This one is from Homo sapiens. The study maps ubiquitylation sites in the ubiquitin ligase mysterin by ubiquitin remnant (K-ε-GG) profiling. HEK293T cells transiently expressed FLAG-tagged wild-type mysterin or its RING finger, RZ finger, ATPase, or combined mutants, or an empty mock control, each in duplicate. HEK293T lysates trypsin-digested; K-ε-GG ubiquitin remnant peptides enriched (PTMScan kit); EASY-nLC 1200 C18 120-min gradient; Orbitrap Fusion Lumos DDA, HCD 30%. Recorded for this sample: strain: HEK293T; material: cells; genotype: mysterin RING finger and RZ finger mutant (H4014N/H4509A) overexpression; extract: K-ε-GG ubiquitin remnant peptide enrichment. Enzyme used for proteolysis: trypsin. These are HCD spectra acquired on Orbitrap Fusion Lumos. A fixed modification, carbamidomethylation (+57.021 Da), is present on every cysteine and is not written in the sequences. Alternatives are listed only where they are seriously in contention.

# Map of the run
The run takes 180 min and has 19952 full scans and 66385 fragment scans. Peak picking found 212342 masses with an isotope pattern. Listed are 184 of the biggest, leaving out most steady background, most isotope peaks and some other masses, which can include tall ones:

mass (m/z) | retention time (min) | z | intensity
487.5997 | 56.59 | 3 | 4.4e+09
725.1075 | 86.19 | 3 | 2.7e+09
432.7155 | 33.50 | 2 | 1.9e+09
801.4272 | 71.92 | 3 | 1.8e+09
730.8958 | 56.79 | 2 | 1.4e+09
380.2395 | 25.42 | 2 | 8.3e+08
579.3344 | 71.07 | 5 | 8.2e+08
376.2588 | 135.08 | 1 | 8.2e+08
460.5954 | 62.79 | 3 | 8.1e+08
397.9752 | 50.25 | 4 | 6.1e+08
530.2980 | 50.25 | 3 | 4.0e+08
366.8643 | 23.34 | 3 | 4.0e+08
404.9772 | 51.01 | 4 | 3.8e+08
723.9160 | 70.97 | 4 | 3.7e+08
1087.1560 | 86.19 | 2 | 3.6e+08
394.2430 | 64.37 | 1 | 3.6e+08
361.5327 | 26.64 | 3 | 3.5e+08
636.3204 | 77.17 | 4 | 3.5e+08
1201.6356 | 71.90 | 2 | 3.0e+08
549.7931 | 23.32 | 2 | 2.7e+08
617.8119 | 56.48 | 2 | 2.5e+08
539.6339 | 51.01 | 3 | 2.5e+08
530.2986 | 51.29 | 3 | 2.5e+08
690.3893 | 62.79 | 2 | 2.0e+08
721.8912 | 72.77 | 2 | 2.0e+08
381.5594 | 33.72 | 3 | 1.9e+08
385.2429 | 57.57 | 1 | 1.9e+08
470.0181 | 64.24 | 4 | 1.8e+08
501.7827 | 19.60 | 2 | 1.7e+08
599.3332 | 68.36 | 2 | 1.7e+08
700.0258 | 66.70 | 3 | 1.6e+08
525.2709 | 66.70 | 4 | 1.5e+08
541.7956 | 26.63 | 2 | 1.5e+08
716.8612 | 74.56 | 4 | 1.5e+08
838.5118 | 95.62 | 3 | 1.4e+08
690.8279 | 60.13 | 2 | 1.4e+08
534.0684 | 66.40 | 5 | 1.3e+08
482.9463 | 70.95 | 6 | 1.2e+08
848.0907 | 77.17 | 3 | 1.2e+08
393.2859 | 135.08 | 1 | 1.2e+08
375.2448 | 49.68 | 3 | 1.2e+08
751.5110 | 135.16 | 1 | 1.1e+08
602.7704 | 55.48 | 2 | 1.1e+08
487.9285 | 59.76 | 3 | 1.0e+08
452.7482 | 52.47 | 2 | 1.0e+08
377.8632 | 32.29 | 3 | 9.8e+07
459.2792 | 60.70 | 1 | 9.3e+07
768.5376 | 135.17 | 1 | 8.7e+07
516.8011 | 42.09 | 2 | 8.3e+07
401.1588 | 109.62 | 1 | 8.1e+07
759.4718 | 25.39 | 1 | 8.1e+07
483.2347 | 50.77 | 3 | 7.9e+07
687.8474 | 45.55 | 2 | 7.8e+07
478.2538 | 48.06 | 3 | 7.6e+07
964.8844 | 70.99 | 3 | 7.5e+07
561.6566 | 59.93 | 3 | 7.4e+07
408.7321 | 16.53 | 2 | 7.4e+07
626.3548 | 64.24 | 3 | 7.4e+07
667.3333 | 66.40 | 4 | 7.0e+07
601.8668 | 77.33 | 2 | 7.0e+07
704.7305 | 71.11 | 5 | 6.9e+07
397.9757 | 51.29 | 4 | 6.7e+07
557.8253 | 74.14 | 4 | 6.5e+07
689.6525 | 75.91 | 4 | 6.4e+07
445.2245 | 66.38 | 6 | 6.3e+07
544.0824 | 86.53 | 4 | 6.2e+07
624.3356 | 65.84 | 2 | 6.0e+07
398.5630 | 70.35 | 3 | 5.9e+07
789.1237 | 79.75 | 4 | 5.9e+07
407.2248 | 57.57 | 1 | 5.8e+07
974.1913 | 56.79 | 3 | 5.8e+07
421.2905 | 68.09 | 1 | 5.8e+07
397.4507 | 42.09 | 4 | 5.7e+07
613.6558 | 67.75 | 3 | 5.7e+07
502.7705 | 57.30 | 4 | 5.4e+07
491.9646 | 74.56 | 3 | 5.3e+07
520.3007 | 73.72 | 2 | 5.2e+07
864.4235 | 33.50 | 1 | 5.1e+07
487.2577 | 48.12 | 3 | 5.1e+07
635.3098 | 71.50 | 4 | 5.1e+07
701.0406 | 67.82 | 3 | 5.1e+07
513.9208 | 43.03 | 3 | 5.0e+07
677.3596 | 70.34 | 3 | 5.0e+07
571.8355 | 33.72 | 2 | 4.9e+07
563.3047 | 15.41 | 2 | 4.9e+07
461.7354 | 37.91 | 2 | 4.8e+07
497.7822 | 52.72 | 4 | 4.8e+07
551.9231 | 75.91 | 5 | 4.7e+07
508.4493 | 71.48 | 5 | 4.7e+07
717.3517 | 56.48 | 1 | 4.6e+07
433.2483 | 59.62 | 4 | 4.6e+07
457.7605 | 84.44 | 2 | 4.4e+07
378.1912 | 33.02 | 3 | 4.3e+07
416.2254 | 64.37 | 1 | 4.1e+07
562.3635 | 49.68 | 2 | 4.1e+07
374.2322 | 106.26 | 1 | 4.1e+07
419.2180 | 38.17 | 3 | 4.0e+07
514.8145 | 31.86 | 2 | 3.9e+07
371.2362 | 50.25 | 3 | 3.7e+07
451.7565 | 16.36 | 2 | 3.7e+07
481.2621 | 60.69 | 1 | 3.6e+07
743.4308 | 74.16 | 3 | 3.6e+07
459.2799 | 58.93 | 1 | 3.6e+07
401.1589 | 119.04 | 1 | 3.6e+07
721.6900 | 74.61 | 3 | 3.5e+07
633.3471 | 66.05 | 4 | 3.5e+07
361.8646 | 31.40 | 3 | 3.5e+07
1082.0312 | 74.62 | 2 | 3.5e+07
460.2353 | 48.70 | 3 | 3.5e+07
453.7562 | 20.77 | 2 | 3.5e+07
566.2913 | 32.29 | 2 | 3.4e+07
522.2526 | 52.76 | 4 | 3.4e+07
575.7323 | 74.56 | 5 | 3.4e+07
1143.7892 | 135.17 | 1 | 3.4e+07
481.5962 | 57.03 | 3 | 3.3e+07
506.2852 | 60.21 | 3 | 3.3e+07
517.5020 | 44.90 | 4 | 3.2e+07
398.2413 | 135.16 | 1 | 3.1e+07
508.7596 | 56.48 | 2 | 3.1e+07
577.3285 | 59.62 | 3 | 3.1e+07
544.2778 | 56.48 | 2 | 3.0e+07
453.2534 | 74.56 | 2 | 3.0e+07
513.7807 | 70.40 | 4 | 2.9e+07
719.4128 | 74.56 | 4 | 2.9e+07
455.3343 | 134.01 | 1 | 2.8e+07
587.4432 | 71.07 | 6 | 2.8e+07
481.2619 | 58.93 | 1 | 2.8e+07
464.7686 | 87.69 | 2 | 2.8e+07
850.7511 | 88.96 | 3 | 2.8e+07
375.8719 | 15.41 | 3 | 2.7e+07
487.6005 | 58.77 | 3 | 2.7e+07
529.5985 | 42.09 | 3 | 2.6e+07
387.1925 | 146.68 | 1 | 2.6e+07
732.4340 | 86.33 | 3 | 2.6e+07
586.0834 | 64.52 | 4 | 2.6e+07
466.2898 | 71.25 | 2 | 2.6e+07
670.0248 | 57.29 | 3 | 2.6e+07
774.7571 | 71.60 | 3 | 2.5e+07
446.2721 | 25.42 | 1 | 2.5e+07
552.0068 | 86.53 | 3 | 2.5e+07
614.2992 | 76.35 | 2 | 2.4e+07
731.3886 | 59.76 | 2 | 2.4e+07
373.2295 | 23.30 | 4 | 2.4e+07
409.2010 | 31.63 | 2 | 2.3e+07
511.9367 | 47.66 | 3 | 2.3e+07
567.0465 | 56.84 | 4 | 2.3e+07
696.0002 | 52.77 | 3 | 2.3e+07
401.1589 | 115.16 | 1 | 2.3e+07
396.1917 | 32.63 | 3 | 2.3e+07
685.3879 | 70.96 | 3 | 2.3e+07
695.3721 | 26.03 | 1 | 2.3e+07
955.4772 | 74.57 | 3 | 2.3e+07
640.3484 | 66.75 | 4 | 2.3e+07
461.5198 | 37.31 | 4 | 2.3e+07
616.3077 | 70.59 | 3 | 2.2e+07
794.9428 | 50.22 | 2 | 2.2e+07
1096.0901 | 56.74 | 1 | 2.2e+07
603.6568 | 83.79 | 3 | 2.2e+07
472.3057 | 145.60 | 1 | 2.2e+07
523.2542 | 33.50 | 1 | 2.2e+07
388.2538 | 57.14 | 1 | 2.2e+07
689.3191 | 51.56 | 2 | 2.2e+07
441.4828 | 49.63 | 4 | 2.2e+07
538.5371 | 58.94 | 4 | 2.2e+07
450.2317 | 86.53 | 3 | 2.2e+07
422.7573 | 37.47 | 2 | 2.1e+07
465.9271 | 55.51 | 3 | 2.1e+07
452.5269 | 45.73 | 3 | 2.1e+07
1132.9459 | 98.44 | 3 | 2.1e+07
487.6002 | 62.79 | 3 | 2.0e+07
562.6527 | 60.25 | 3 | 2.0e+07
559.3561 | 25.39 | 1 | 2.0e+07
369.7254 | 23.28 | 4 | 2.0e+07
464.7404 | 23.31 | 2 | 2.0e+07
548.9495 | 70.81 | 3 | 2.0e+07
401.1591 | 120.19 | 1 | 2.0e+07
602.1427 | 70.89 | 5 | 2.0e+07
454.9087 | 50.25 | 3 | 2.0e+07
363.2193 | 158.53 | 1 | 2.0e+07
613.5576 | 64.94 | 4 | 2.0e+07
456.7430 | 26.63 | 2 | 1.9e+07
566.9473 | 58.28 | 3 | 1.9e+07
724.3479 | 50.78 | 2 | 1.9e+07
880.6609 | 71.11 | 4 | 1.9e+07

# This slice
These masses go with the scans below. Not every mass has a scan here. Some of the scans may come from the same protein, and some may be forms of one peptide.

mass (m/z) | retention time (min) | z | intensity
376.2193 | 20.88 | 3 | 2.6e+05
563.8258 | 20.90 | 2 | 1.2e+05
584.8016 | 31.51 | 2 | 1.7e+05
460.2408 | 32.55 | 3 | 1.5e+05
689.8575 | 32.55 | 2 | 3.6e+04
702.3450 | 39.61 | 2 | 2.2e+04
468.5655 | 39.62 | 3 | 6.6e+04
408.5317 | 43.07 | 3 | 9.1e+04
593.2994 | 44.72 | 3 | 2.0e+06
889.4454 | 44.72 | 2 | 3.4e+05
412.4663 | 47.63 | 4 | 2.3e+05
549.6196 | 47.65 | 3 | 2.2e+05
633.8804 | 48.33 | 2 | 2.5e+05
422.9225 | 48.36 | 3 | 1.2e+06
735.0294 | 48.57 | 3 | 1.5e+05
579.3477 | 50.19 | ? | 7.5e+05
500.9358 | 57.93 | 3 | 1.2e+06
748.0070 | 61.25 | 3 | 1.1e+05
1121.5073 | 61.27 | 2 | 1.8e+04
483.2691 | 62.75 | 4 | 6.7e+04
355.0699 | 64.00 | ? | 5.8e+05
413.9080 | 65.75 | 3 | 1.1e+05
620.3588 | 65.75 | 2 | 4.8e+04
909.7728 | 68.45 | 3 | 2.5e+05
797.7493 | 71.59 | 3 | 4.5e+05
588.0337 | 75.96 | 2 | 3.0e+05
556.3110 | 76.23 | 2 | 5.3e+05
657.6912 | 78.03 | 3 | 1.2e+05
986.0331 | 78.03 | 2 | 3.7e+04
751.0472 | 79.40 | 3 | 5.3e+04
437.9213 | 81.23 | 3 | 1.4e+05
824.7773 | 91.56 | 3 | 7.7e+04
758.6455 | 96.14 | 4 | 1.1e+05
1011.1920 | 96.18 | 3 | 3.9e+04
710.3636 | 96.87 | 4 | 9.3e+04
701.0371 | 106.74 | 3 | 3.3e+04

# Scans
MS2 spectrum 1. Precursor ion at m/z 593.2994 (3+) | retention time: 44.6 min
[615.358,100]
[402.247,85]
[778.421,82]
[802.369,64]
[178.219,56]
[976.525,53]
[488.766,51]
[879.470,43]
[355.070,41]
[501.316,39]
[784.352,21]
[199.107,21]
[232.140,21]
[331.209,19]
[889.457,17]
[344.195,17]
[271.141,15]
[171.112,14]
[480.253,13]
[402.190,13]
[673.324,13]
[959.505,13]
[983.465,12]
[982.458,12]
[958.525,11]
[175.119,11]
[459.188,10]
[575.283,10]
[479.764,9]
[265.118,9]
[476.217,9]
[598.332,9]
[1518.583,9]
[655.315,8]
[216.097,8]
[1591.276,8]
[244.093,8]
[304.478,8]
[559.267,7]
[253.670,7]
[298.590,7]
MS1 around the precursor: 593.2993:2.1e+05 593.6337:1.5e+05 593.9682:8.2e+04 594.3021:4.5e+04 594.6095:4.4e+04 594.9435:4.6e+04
Rank 1: TK[GG]SQGGEPTYNVAVGR, very strong
Peaks accounted for: y6 (615.358); y4 (402.247); y7 (778.421); b7 (802.369); y9 (976.525); y9++ (488.766); y8 (879.470); y5 (501.316); b7-H2O (784.352); int. PT (199.107); y2 (232.140); y3 (331.209); b2 (344.195); b4-H2O++ (271.141); int. VA (171.112); y9-NH3++ (480.253); b6 (673.324); y9-NH3 (959.505); b9-H2O 13C (983.465); b9-H2O (982.458); y1 (175.119); int. PTYNV (575.283); y9-H2O++ (479.764); int. TY (265.118); int. PTYN (476.217); y6-NH3 (598.332); b6-H2O (655.315); int. SQ (216.097); int. GGE (244.093)

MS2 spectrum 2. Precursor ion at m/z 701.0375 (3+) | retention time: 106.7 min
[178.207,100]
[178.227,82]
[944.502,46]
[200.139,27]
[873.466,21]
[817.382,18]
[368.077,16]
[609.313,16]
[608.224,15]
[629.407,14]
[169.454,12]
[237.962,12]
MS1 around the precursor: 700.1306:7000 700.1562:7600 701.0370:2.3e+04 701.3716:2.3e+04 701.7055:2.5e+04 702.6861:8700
Rank 1: NIK[GG]TIAECLADELINAAK, weak
Peaks accounted for: y9 (944.502); a2 (200.139); y8 (873.466); y11++ (609.313); y6 (629.407)

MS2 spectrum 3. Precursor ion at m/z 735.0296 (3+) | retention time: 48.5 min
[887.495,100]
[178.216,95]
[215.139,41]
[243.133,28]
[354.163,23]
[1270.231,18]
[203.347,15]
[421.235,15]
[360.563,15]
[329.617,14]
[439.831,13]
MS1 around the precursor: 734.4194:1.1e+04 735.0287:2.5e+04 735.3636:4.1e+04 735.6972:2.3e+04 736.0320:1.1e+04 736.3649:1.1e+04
Rank 1: ELEIESQTEEQPTTK[GG]QAK, weak
Peaks accounted for: y7 (887.495); a2 (215.139); b2 (243.133); b3-H2O (354.163)

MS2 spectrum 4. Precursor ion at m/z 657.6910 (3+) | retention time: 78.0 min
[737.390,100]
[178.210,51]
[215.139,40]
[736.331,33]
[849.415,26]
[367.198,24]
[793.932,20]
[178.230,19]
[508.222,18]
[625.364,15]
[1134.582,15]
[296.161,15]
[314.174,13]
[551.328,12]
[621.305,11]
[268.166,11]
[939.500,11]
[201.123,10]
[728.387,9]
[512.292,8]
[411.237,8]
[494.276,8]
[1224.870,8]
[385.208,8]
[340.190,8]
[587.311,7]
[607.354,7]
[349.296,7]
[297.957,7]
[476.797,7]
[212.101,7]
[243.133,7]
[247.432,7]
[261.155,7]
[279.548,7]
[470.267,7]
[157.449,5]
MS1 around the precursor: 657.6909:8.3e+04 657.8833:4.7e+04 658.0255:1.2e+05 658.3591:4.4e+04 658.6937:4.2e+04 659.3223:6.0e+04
Rank 1: ELAALPK[GG]ATILDLSCNK, very strong
Peaks accounted for: y12++ (737.390); a2 (215.139); y6 (736.331); y7 (849.415); b4-H2O (367.198); y13++ (793.932); y4 (508.222); int. PK[GG]ATI (625.364); y10 (1134.582); b3-H2O (296.161); b3 (314.174); y5 (621.305); int. LS (201.123); y12-H2O++ (728.387); int. PK[GG]A (411.237); b4 (385.208); b2 (243.133); y2 (261.155)

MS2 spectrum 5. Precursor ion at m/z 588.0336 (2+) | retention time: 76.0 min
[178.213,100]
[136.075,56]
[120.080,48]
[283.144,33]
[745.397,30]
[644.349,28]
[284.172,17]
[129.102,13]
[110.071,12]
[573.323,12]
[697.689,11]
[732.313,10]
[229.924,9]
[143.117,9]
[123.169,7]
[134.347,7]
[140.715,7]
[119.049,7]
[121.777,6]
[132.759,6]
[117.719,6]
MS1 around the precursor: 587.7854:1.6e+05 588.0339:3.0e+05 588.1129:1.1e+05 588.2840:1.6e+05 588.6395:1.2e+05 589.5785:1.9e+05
Rank 1: unassigned

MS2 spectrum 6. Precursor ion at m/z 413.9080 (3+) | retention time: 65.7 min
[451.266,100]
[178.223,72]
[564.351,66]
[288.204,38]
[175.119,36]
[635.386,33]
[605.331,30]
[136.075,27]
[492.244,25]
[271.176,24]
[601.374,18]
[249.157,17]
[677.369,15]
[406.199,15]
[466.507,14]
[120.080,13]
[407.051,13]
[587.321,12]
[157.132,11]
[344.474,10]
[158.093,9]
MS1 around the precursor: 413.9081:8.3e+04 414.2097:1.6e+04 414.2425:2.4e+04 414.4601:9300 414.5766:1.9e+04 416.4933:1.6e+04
Rank 1: KAYELALYLR, very strong
Peaks accounted for: y3 (451.266); y4 (564.351); y2 (288.204); y1 (175.119); y5 (635.386); b5 (605.331); imm(Y) (136.075); b4 (492.244); y2-NH3 (271.176); int. YEL (406.199); b5-H2O (587.321); y1-NH3 (158.093)

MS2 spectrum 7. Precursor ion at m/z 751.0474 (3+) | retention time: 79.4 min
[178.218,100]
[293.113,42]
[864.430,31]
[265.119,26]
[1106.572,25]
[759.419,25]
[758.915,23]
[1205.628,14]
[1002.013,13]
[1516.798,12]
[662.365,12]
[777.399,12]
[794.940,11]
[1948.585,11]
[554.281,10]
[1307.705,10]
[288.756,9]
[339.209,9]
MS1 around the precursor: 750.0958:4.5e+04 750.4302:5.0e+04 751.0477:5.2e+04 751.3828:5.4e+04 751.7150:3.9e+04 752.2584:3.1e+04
Rank 1: YELEEAPLTVK[GG]SDMSAVVR, strong
Peaks accounted for: b2 (293.113); y8 (864.430); a2 (265.119); y9 (1106.572); y13++ 13C (759.419); y13++ (758.915); y10 (1205.628); y13 (1516.798); y6 (662.365); y7 (777.399)

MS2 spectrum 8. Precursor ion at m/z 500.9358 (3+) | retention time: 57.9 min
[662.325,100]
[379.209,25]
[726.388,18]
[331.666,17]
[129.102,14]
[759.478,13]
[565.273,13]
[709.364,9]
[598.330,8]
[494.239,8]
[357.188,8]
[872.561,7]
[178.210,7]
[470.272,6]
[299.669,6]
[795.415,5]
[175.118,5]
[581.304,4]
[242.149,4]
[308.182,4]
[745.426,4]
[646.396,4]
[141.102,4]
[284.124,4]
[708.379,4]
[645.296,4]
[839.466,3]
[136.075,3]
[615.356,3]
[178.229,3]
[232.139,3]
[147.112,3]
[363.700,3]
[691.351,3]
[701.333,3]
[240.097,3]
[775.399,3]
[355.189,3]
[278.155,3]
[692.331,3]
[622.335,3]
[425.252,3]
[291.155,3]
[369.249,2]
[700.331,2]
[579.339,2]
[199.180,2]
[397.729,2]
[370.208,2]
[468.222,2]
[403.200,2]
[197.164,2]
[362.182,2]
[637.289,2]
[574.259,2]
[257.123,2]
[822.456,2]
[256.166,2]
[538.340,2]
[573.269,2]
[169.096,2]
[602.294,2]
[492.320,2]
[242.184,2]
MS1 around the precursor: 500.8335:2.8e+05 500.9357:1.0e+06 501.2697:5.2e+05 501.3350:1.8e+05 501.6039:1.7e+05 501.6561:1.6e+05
Rank 1: NK[GG]LQQLPADFGR, very strong
Peaks accounted for: y6 (662.325); y3 (379.209); b5 (726.388); y6++ (331.666); y5 (565.273); b5-NH3 (709.364); b4 (598.330); y4 (494.239); b2 (357.188); b3 (470.272); b4++ (299.669); y1 (175.118); b4-NH3 (581.304); int. LQ (242.149); int. PA-CO (141.102); int. PAD (284.124); b5-H2O (708.379); y6-NH3 (645.296); b6 (839.466); y2 (232.139); b5++ (363.700); y7 (775.399); b5-NH3++ (355.189); b4-NH3++ (291.155); int. LQQ (370.208); y3-NH3 (362.182); int. QQ (257.123); b6-NH3 (822.456); int. PA (169.096)

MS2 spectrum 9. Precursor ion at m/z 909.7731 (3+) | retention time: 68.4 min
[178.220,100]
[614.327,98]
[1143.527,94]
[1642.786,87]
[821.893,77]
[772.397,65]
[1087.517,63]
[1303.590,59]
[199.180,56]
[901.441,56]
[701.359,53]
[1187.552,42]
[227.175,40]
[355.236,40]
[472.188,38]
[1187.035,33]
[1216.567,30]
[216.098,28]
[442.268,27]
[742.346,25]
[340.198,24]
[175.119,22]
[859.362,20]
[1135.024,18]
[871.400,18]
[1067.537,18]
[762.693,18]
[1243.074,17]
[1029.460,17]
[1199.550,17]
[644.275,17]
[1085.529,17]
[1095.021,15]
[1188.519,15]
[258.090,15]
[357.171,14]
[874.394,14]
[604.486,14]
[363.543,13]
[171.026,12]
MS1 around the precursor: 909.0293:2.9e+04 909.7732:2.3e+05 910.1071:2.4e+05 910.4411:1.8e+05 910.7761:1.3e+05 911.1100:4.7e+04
Rank 1: LLQSPCVDTAPK[GG]SEWEASPGGLDR, very strong
Peaks accounted for: y6 (614.327); y20++ (1143.527); y14 (1642.786); y14++ (821.893); y8 (772.397); y10 (1087.517); y12 (1303.590); a2 (199.180); y9 (901.441); y7 (701.359); b2 (227.175); b3 (355.236); int. PCVD (472.188); y21++ (1187.035); y11 (1216.567); int. QS (216.098); b4 (442.268); int. PK[GG] (340.198); y1 (175.119); y20-NH3++ (1135.024); int. PK[GG]SEWE (871.400); b10-H2O (1067.537); y11-NH3 (1199.550); int. PCVDTA (644.275); b10 (1085.529); y19++ (1095.021); int. PC (258.090)

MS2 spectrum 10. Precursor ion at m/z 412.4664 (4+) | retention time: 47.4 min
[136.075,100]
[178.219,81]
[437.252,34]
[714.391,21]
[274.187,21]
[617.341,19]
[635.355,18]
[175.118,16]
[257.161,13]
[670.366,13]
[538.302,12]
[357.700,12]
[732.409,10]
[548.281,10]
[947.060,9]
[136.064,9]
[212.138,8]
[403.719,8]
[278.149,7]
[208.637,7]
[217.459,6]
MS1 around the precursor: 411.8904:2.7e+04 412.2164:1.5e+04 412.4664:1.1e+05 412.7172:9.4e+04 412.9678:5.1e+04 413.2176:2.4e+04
Rank 1: YPFHK[GG]QPPTYVR, very strong
Peaks accounted for: imm(Y) (136.075); y3 (437.252); y6-H2O (714.391); y2 (274.187); y5-H2O (617.341); y5 (635.355); y1 (175.118); y2-NH3 (257.161); y4 (538.302); y6-H2O++ (357.700); y6 (732.409)

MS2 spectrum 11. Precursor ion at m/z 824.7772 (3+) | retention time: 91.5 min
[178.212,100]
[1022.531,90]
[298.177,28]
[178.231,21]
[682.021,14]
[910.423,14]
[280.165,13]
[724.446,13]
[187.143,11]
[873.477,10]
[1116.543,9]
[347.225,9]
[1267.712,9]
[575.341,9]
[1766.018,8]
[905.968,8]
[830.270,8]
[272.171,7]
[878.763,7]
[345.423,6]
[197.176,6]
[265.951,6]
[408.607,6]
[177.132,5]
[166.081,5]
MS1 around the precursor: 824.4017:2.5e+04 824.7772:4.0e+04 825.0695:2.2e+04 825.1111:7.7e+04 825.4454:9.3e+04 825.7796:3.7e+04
Rank 1: LTTLPSDFCGLTHLVK[GG]LDLSK, weak
Peaks accounted for: y17++ (1022.531); b3-H2O (298.177); a2 (187.143); y3 (347.225); y10 (1267.712); y5 (575.341)

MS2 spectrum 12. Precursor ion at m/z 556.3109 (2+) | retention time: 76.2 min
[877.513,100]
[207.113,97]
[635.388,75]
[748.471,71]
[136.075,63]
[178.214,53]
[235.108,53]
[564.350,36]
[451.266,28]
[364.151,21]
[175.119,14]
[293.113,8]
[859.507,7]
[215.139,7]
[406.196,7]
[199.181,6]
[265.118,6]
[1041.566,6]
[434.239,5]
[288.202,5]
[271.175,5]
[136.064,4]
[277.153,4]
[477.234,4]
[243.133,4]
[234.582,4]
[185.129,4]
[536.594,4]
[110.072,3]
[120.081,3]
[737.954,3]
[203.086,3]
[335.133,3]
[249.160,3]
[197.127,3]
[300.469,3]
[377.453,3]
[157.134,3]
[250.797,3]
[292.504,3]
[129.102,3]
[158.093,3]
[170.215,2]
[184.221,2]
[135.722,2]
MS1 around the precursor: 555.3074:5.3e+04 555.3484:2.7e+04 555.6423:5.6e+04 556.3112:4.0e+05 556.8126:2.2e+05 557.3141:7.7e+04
Against scan 6, the neutral mass is about 128.09 Da lighter. Shared peaks include scan 6's y1, y2, y3, y4 and y5. Moved by the same mass: that scan's b4 to 364.151 (b3 here), b5 to 477.234 (b4 here).
Rank 1: AYELALYLR, very strong
Peaks accounted for: y7 (877.513); a2 (207.113); y5 (635.388); y6 (748.471); imm(Y) (136.075); b2 (235.108); y4 (564.350); y3 (451.266); b3 (364.151); y1 (175.119); int. YE (293.113); y7-H2O (859.507); int. EL-CO (215.139); int. YEL (406.196); int. YE-CO (265.118); y3-NH3 (434.239); y2 (288.202); y2-NH3 (271.175); int. LY (277.153); b4 (477.234); int. EL (243.133); int. LA (185.129); int. LY-CO (249.160); int. LA-CO (157.134); y1-NH3 (158.093)

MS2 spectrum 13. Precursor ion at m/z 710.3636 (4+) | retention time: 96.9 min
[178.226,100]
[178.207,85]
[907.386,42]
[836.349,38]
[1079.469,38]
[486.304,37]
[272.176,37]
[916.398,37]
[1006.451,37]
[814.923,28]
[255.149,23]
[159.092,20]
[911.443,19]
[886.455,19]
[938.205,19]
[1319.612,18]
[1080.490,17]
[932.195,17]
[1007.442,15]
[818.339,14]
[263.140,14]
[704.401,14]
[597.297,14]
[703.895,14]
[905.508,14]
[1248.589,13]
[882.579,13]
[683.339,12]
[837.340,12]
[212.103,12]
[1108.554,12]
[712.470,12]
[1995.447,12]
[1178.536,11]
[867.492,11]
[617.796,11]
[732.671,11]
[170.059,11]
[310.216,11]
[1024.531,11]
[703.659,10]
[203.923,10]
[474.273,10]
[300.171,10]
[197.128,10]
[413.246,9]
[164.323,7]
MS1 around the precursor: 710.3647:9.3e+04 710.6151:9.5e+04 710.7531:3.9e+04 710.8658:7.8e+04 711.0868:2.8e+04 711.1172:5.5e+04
Rank 1: WLDLKDNPLDPVLAK[GG]VAGDCLDEK, strong
Peaks accounted for: y8 (907.386); y7 (836.349); a2 (272.176); y9 (1006.451); y14++ (814.923); imm(W) (159.092); y11 (1319.612); y7-H2O (818.339); b10-NH3++ (597.297); y10 (1248.589); b2 (300.171)

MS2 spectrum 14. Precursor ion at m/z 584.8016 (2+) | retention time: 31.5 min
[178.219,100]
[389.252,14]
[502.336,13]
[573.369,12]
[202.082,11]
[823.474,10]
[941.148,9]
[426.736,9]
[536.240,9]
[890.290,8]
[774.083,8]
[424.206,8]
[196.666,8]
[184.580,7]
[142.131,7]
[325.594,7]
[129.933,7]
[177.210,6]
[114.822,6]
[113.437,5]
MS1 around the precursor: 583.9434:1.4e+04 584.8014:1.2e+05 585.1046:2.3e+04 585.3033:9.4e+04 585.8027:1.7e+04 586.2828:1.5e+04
Rank 1: GSSNSYAIK[GG]K, moderate; else GSSNSYAIKK[GG], very weak
Fragments explained for the first candidate: y2 (389.252); y3 (502.336); y4 (573.369); y6 (823.474)

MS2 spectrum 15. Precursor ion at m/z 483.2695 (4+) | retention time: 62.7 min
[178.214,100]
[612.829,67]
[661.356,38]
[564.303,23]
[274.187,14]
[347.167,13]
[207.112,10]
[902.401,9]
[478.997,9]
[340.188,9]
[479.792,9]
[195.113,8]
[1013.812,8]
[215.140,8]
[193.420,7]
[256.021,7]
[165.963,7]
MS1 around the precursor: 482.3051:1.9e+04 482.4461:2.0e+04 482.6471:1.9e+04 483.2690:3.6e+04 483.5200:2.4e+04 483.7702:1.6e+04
Rank 1: VGPELLPPPK[GG]HTFEVR, strong
Peaks accounted for: y9++ (612.829); y10++ (661.356); y8++ (564.303); y2 (274.187); int. PEL (340.188); int. PP (195.113)

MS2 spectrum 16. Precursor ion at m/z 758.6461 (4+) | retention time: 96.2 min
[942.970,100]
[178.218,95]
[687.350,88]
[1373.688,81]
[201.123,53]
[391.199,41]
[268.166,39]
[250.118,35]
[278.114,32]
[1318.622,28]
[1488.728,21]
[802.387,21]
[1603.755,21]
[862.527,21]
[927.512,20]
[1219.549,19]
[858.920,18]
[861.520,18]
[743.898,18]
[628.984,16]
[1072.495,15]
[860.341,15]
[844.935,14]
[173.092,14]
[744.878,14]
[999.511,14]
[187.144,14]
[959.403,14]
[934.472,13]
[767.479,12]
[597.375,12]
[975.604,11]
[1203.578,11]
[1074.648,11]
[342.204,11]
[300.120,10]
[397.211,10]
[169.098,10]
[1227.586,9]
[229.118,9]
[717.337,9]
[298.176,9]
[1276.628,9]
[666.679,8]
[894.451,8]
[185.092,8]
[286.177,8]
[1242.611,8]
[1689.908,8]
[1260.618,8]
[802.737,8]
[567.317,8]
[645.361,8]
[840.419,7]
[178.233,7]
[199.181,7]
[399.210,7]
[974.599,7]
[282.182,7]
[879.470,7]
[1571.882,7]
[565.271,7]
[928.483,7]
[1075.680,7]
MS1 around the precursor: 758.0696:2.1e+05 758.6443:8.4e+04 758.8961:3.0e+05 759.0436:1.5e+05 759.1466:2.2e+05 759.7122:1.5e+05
Rank 1: ATILDLSCNK[GG]LTTLPSDFCGLTHLVK, strong
Peaks accounted for: y12++ (687.350); y12 (1373.688); b3-H2O (268.166); y8 (927.512); y13++ (743.898); y15++ (844.935); b2 (173.092); y7 (767.479); y5 (597.375); int. ILD (342.204); int. PSD (300.120); y10+++ (397.211); int. LPS (298.176); y11 (1276.628); b3 (286.177)

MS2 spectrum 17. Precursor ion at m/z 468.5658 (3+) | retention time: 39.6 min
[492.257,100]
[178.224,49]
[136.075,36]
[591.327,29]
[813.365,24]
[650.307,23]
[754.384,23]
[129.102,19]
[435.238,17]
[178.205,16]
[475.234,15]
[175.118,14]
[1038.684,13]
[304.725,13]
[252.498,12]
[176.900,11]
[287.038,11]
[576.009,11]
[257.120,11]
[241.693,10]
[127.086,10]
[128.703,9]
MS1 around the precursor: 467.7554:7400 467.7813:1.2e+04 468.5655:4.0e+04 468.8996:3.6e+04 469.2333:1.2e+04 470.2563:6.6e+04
Rank 1: GGAQHAQYVGPYR, strong
Peaks accounted for: y4 (492.257); imm(Y) (136.075); y5 (591.327); b8 (813.365); b7 (650.307); y6 (754.384); y3 (435.238); y4-NH3 (475.234); y1 (175.118)

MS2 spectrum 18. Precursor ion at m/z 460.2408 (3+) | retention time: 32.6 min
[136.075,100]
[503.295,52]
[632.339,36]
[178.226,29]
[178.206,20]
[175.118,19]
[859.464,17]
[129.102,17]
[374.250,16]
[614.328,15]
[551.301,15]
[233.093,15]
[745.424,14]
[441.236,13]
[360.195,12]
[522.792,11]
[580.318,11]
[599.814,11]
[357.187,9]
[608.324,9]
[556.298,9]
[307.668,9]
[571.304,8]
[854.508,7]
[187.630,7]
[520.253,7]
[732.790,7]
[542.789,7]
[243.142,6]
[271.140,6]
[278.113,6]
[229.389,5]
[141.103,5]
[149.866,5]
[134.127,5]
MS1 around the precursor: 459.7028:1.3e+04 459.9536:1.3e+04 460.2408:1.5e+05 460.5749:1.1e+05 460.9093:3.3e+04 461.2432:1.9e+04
Rank 1: YNK[GG]NLEEAKR, very strong
Peaks accounted for: imm(Y) (136.075); y4 (503.295); y5 (632.339); y1 (175.118); y7 (859.464); y3 (374.250); y5-H2O (614.328); y8++ (551.301); y6 (745.424); y9-NH3++ (599.814); int. NK[GG] (357.187); y9++ (608.324); y5-H2O++ (307.668); y3++ (187.630); b3 (520.253); y8-NH3++ (542.789); y4-H2O++ (243.142); b2 (278.113)

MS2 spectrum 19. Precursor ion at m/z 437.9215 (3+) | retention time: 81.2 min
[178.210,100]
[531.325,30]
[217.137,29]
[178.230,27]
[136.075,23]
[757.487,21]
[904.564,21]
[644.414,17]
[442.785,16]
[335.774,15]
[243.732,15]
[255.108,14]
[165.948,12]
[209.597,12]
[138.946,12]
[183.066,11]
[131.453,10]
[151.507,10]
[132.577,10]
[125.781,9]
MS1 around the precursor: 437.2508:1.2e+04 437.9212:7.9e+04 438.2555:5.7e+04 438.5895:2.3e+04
Rank 1: MIYFLLLDRK, strong
Peaks accounted for: y4 (531.325); a2 (217.137); imm(Y) (136.075); y6 (757.487); y7 (904.564); y5 (644.414)

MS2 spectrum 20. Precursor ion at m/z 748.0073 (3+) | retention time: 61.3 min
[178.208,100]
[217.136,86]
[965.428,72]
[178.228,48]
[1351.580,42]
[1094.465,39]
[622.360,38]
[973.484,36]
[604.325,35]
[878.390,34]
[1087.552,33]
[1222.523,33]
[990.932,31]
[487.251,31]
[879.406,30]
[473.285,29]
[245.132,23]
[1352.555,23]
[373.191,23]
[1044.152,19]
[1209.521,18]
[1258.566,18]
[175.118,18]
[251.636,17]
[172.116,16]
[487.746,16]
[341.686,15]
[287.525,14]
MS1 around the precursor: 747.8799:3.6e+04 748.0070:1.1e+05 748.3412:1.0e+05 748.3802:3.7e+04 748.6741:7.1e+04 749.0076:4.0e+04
Rank 1: MIQFEK[GG]EQESCNMANIR, very strong
Peaks accounted for: a2 (217.136); y8 (965.428); y11 (1351.580); y9 (1094.465); y5 (604.325); y7 (878.390); y10 (1222.523); y15-NH3++ (990.932); y4 (473.285); b2 (245.132); b3 (373.191); y1 (175.118)

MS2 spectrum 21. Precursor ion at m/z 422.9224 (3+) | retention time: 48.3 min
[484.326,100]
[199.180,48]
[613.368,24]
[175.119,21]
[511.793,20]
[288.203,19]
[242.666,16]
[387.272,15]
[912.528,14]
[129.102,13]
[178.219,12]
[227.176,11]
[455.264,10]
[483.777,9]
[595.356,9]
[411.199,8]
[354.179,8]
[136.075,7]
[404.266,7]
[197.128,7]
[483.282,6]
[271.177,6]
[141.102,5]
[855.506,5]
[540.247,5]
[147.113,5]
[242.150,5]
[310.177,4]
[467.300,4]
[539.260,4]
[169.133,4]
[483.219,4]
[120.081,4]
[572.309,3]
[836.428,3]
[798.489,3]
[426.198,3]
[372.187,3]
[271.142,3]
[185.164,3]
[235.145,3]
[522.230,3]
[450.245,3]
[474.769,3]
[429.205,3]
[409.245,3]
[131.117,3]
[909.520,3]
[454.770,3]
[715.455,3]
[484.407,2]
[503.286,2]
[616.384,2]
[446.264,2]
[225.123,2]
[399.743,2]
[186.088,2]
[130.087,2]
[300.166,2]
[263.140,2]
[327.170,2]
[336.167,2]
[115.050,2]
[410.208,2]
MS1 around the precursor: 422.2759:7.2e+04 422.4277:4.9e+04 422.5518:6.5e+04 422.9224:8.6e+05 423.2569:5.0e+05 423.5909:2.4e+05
Rank 1: LLQGK[GG]EPVIR, very strong
Peaks accounted for: y4 (484.326); a2 (199.180); y5 (613.368); y1 (175.119); y8-H2O++ (511.793); y2 (288.203); y4++ (242.666); y3 (387.272); y7 (912.528); b2 (227.176); y5-H2O (595.356); int. K[GG]E-H2O (354.179); int. PV (197.128); y2-NH3 (271.177); y6 (855.506); int. LQ (242.150); y4-NH3 (467.300); int. PV-CO (169.133); int. K[GG]E (372.187); int. QG (186.088); int. GK[GG] (300.166)

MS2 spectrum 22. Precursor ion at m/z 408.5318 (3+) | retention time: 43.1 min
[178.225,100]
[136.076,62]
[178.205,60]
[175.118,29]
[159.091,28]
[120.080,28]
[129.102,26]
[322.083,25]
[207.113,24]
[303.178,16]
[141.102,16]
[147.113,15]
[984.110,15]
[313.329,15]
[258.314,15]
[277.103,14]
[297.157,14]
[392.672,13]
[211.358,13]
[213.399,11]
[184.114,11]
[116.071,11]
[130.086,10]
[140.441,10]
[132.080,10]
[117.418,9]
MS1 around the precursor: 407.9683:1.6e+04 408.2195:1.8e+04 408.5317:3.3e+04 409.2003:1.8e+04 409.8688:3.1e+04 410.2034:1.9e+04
Rank 1: none found

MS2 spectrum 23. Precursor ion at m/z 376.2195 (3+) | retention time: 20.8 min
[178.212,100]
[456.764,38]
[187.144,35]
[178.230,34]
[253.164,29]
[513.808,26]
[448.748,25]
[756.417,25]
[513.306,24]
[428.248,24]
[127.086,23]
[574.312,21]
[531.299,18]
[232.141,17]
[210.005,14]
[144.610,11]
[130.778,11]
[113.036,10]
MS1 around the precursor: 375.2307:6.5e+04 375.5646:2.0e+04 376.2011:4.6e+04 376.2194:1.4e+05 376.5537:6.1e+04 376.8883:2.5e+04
Rank 1: TLRPQGK[GG]GR, very strong
Peaks accounted for: y7++ (456.764); a2 (187.144); y8++ 13C (513.808); y6 (756.417); y8++ (513.306); y4 (531.299); y2 (232.141)

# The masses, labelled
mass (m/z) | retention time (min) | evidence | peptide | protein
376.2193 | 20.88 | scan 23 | TLRPQGK[GG]GR | LMF2
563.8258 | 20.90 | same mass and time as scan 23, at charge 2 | TLRPQGK[GG]GR | LMF2
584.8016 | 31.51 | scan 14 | GSSNSYAIK[GG]K (site uncertain) | RPS5
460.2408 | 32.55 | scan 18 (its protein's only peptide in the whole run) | YNK[GG]NLEEAKR | ABCB1 (rests on one peptide)
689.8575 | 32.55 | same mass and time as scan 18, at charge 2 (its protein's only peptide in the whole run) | YNK[GG]NLEEAKR | ABCB1 (rests on one peptide)
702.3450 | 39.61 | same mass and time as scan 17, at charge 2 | GGAQHAQYVGPYR | BRSK2
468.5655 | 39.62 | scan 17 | GGAQHAQYVGPYR | BRSK2
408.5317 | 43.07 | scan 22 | unknown | -
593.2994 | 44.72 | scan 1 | TK[GG]SQGGEPTYNVAVGR | PFN2 (or a close relative)
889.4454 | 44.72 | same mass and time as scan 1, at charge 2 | TK[GG]SQGGEPTYNVAVGR | PFN2 (or a close relative)
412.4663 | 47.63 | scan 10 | YPFHK[GG]QPPTYVR | LMF2
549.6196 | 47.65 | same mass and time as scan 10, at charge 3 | YPFHK[GG]QPPTYVR | LMF2
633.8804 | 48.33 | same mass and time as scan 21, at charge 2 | LLQGK[GG]EPVIR | LMF2
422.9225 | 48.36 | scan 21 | LLQGK[GG]EPVIR | LMF2
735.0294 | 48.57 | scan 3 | ELEIESQTEEQPTTK[GG]QAK (uncertain) | UTP6, if the peptide is right
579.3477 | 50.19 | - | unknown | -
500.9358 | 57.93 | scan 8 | NK[GG]LQQLPADFGR | LRRC59
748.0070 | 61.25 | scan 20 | MIQFEK[GG]EQESCNMANIR | UTP6
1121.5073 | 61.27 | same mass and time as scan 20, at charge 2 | MIQFEK[GG]EQESCNMANIR | UTP6
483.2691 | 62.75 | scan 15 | VGPELLPPPK[GG]HTFEVR | POLE
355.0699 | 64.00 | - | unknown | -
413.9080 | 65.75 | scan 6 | KAYELALYLR | PFN2
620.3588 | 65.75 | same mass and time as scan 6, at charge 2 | KAYELALYLR | PFN2
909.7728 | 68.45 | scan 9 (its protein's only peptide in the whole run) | LLQSPCVDTAPK[GG]SEWEASPGGLDR | SLC38A7 (rests on one peptide)
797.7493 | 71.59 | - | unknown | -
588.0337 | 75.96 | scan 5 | unknown | -
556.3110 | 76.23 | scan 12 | AYELALYLR | PFN2
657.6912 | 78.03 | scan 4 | ELAALPK[GG]ATILDLSCNK | LRRC59
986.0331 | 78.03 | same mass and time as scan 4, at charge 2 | ELAALPK[GG]ATILDLSCNK | LRRC59
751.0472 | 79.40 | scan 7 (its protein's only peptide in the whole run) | YELEEAPLTVK[GG]SDMSAVVR | DVL1 (rests on one peptide)
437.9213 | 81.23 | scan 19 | MIYFLLLDRK | BRSK2
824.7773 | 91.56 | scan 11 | LTTLPSDFCGLTHLVK[GG]LDLSK (uncertain) | LRRC59, if the peptide is right
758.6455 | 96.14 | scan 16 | ATILDLSCNK[GG]LTTLPSDFCGLTHLVK | LRRC59
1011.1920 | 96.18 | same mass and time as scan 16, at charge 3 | ATILDLSCNK[GG]LTTLPSDFCGLTHLVK | LRRC59
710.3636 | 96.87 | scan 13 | WLDLKDNPLDPVLAK[GG]VAGDCLDEK | LRRC59
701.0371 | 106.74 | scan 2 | NIK[GG]TIAECLADELINAAK (uncertain) | RPS5, if the peptide is right

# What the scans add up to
- Scans 1, 6 and 12: 3 peptides of Isoform IIb of Profilin-2 (PFN2, P35080-2). These scans cover residues 90-105 and 127-136 of its 140 residues. 1 of the peptides could also come from a close relative.
- Scans 4, 8, 13 and 16: 4 peptides of Leucine-rich repeat-containing protein 59 (LRRC59, Q96AG4). These scans cover residues 34-66, 72-83 and 112-135 of its 307 residues. Scan 11 may belong here too.
- Scans 10, 21 and 23: 3 peptides of Lipase maturation factor 2 (LMF2, Q9BU23). These scans cover residues 45-53, 529-538 and 547-558 of its 707 residues.
- Scans 17 and 19: 2 peptides of Serine/threonine-protein kinase BRSK2 (BRSK2, Q8IWQ3). These scans cover residues 8-20 and 332-341 of its 736 residues.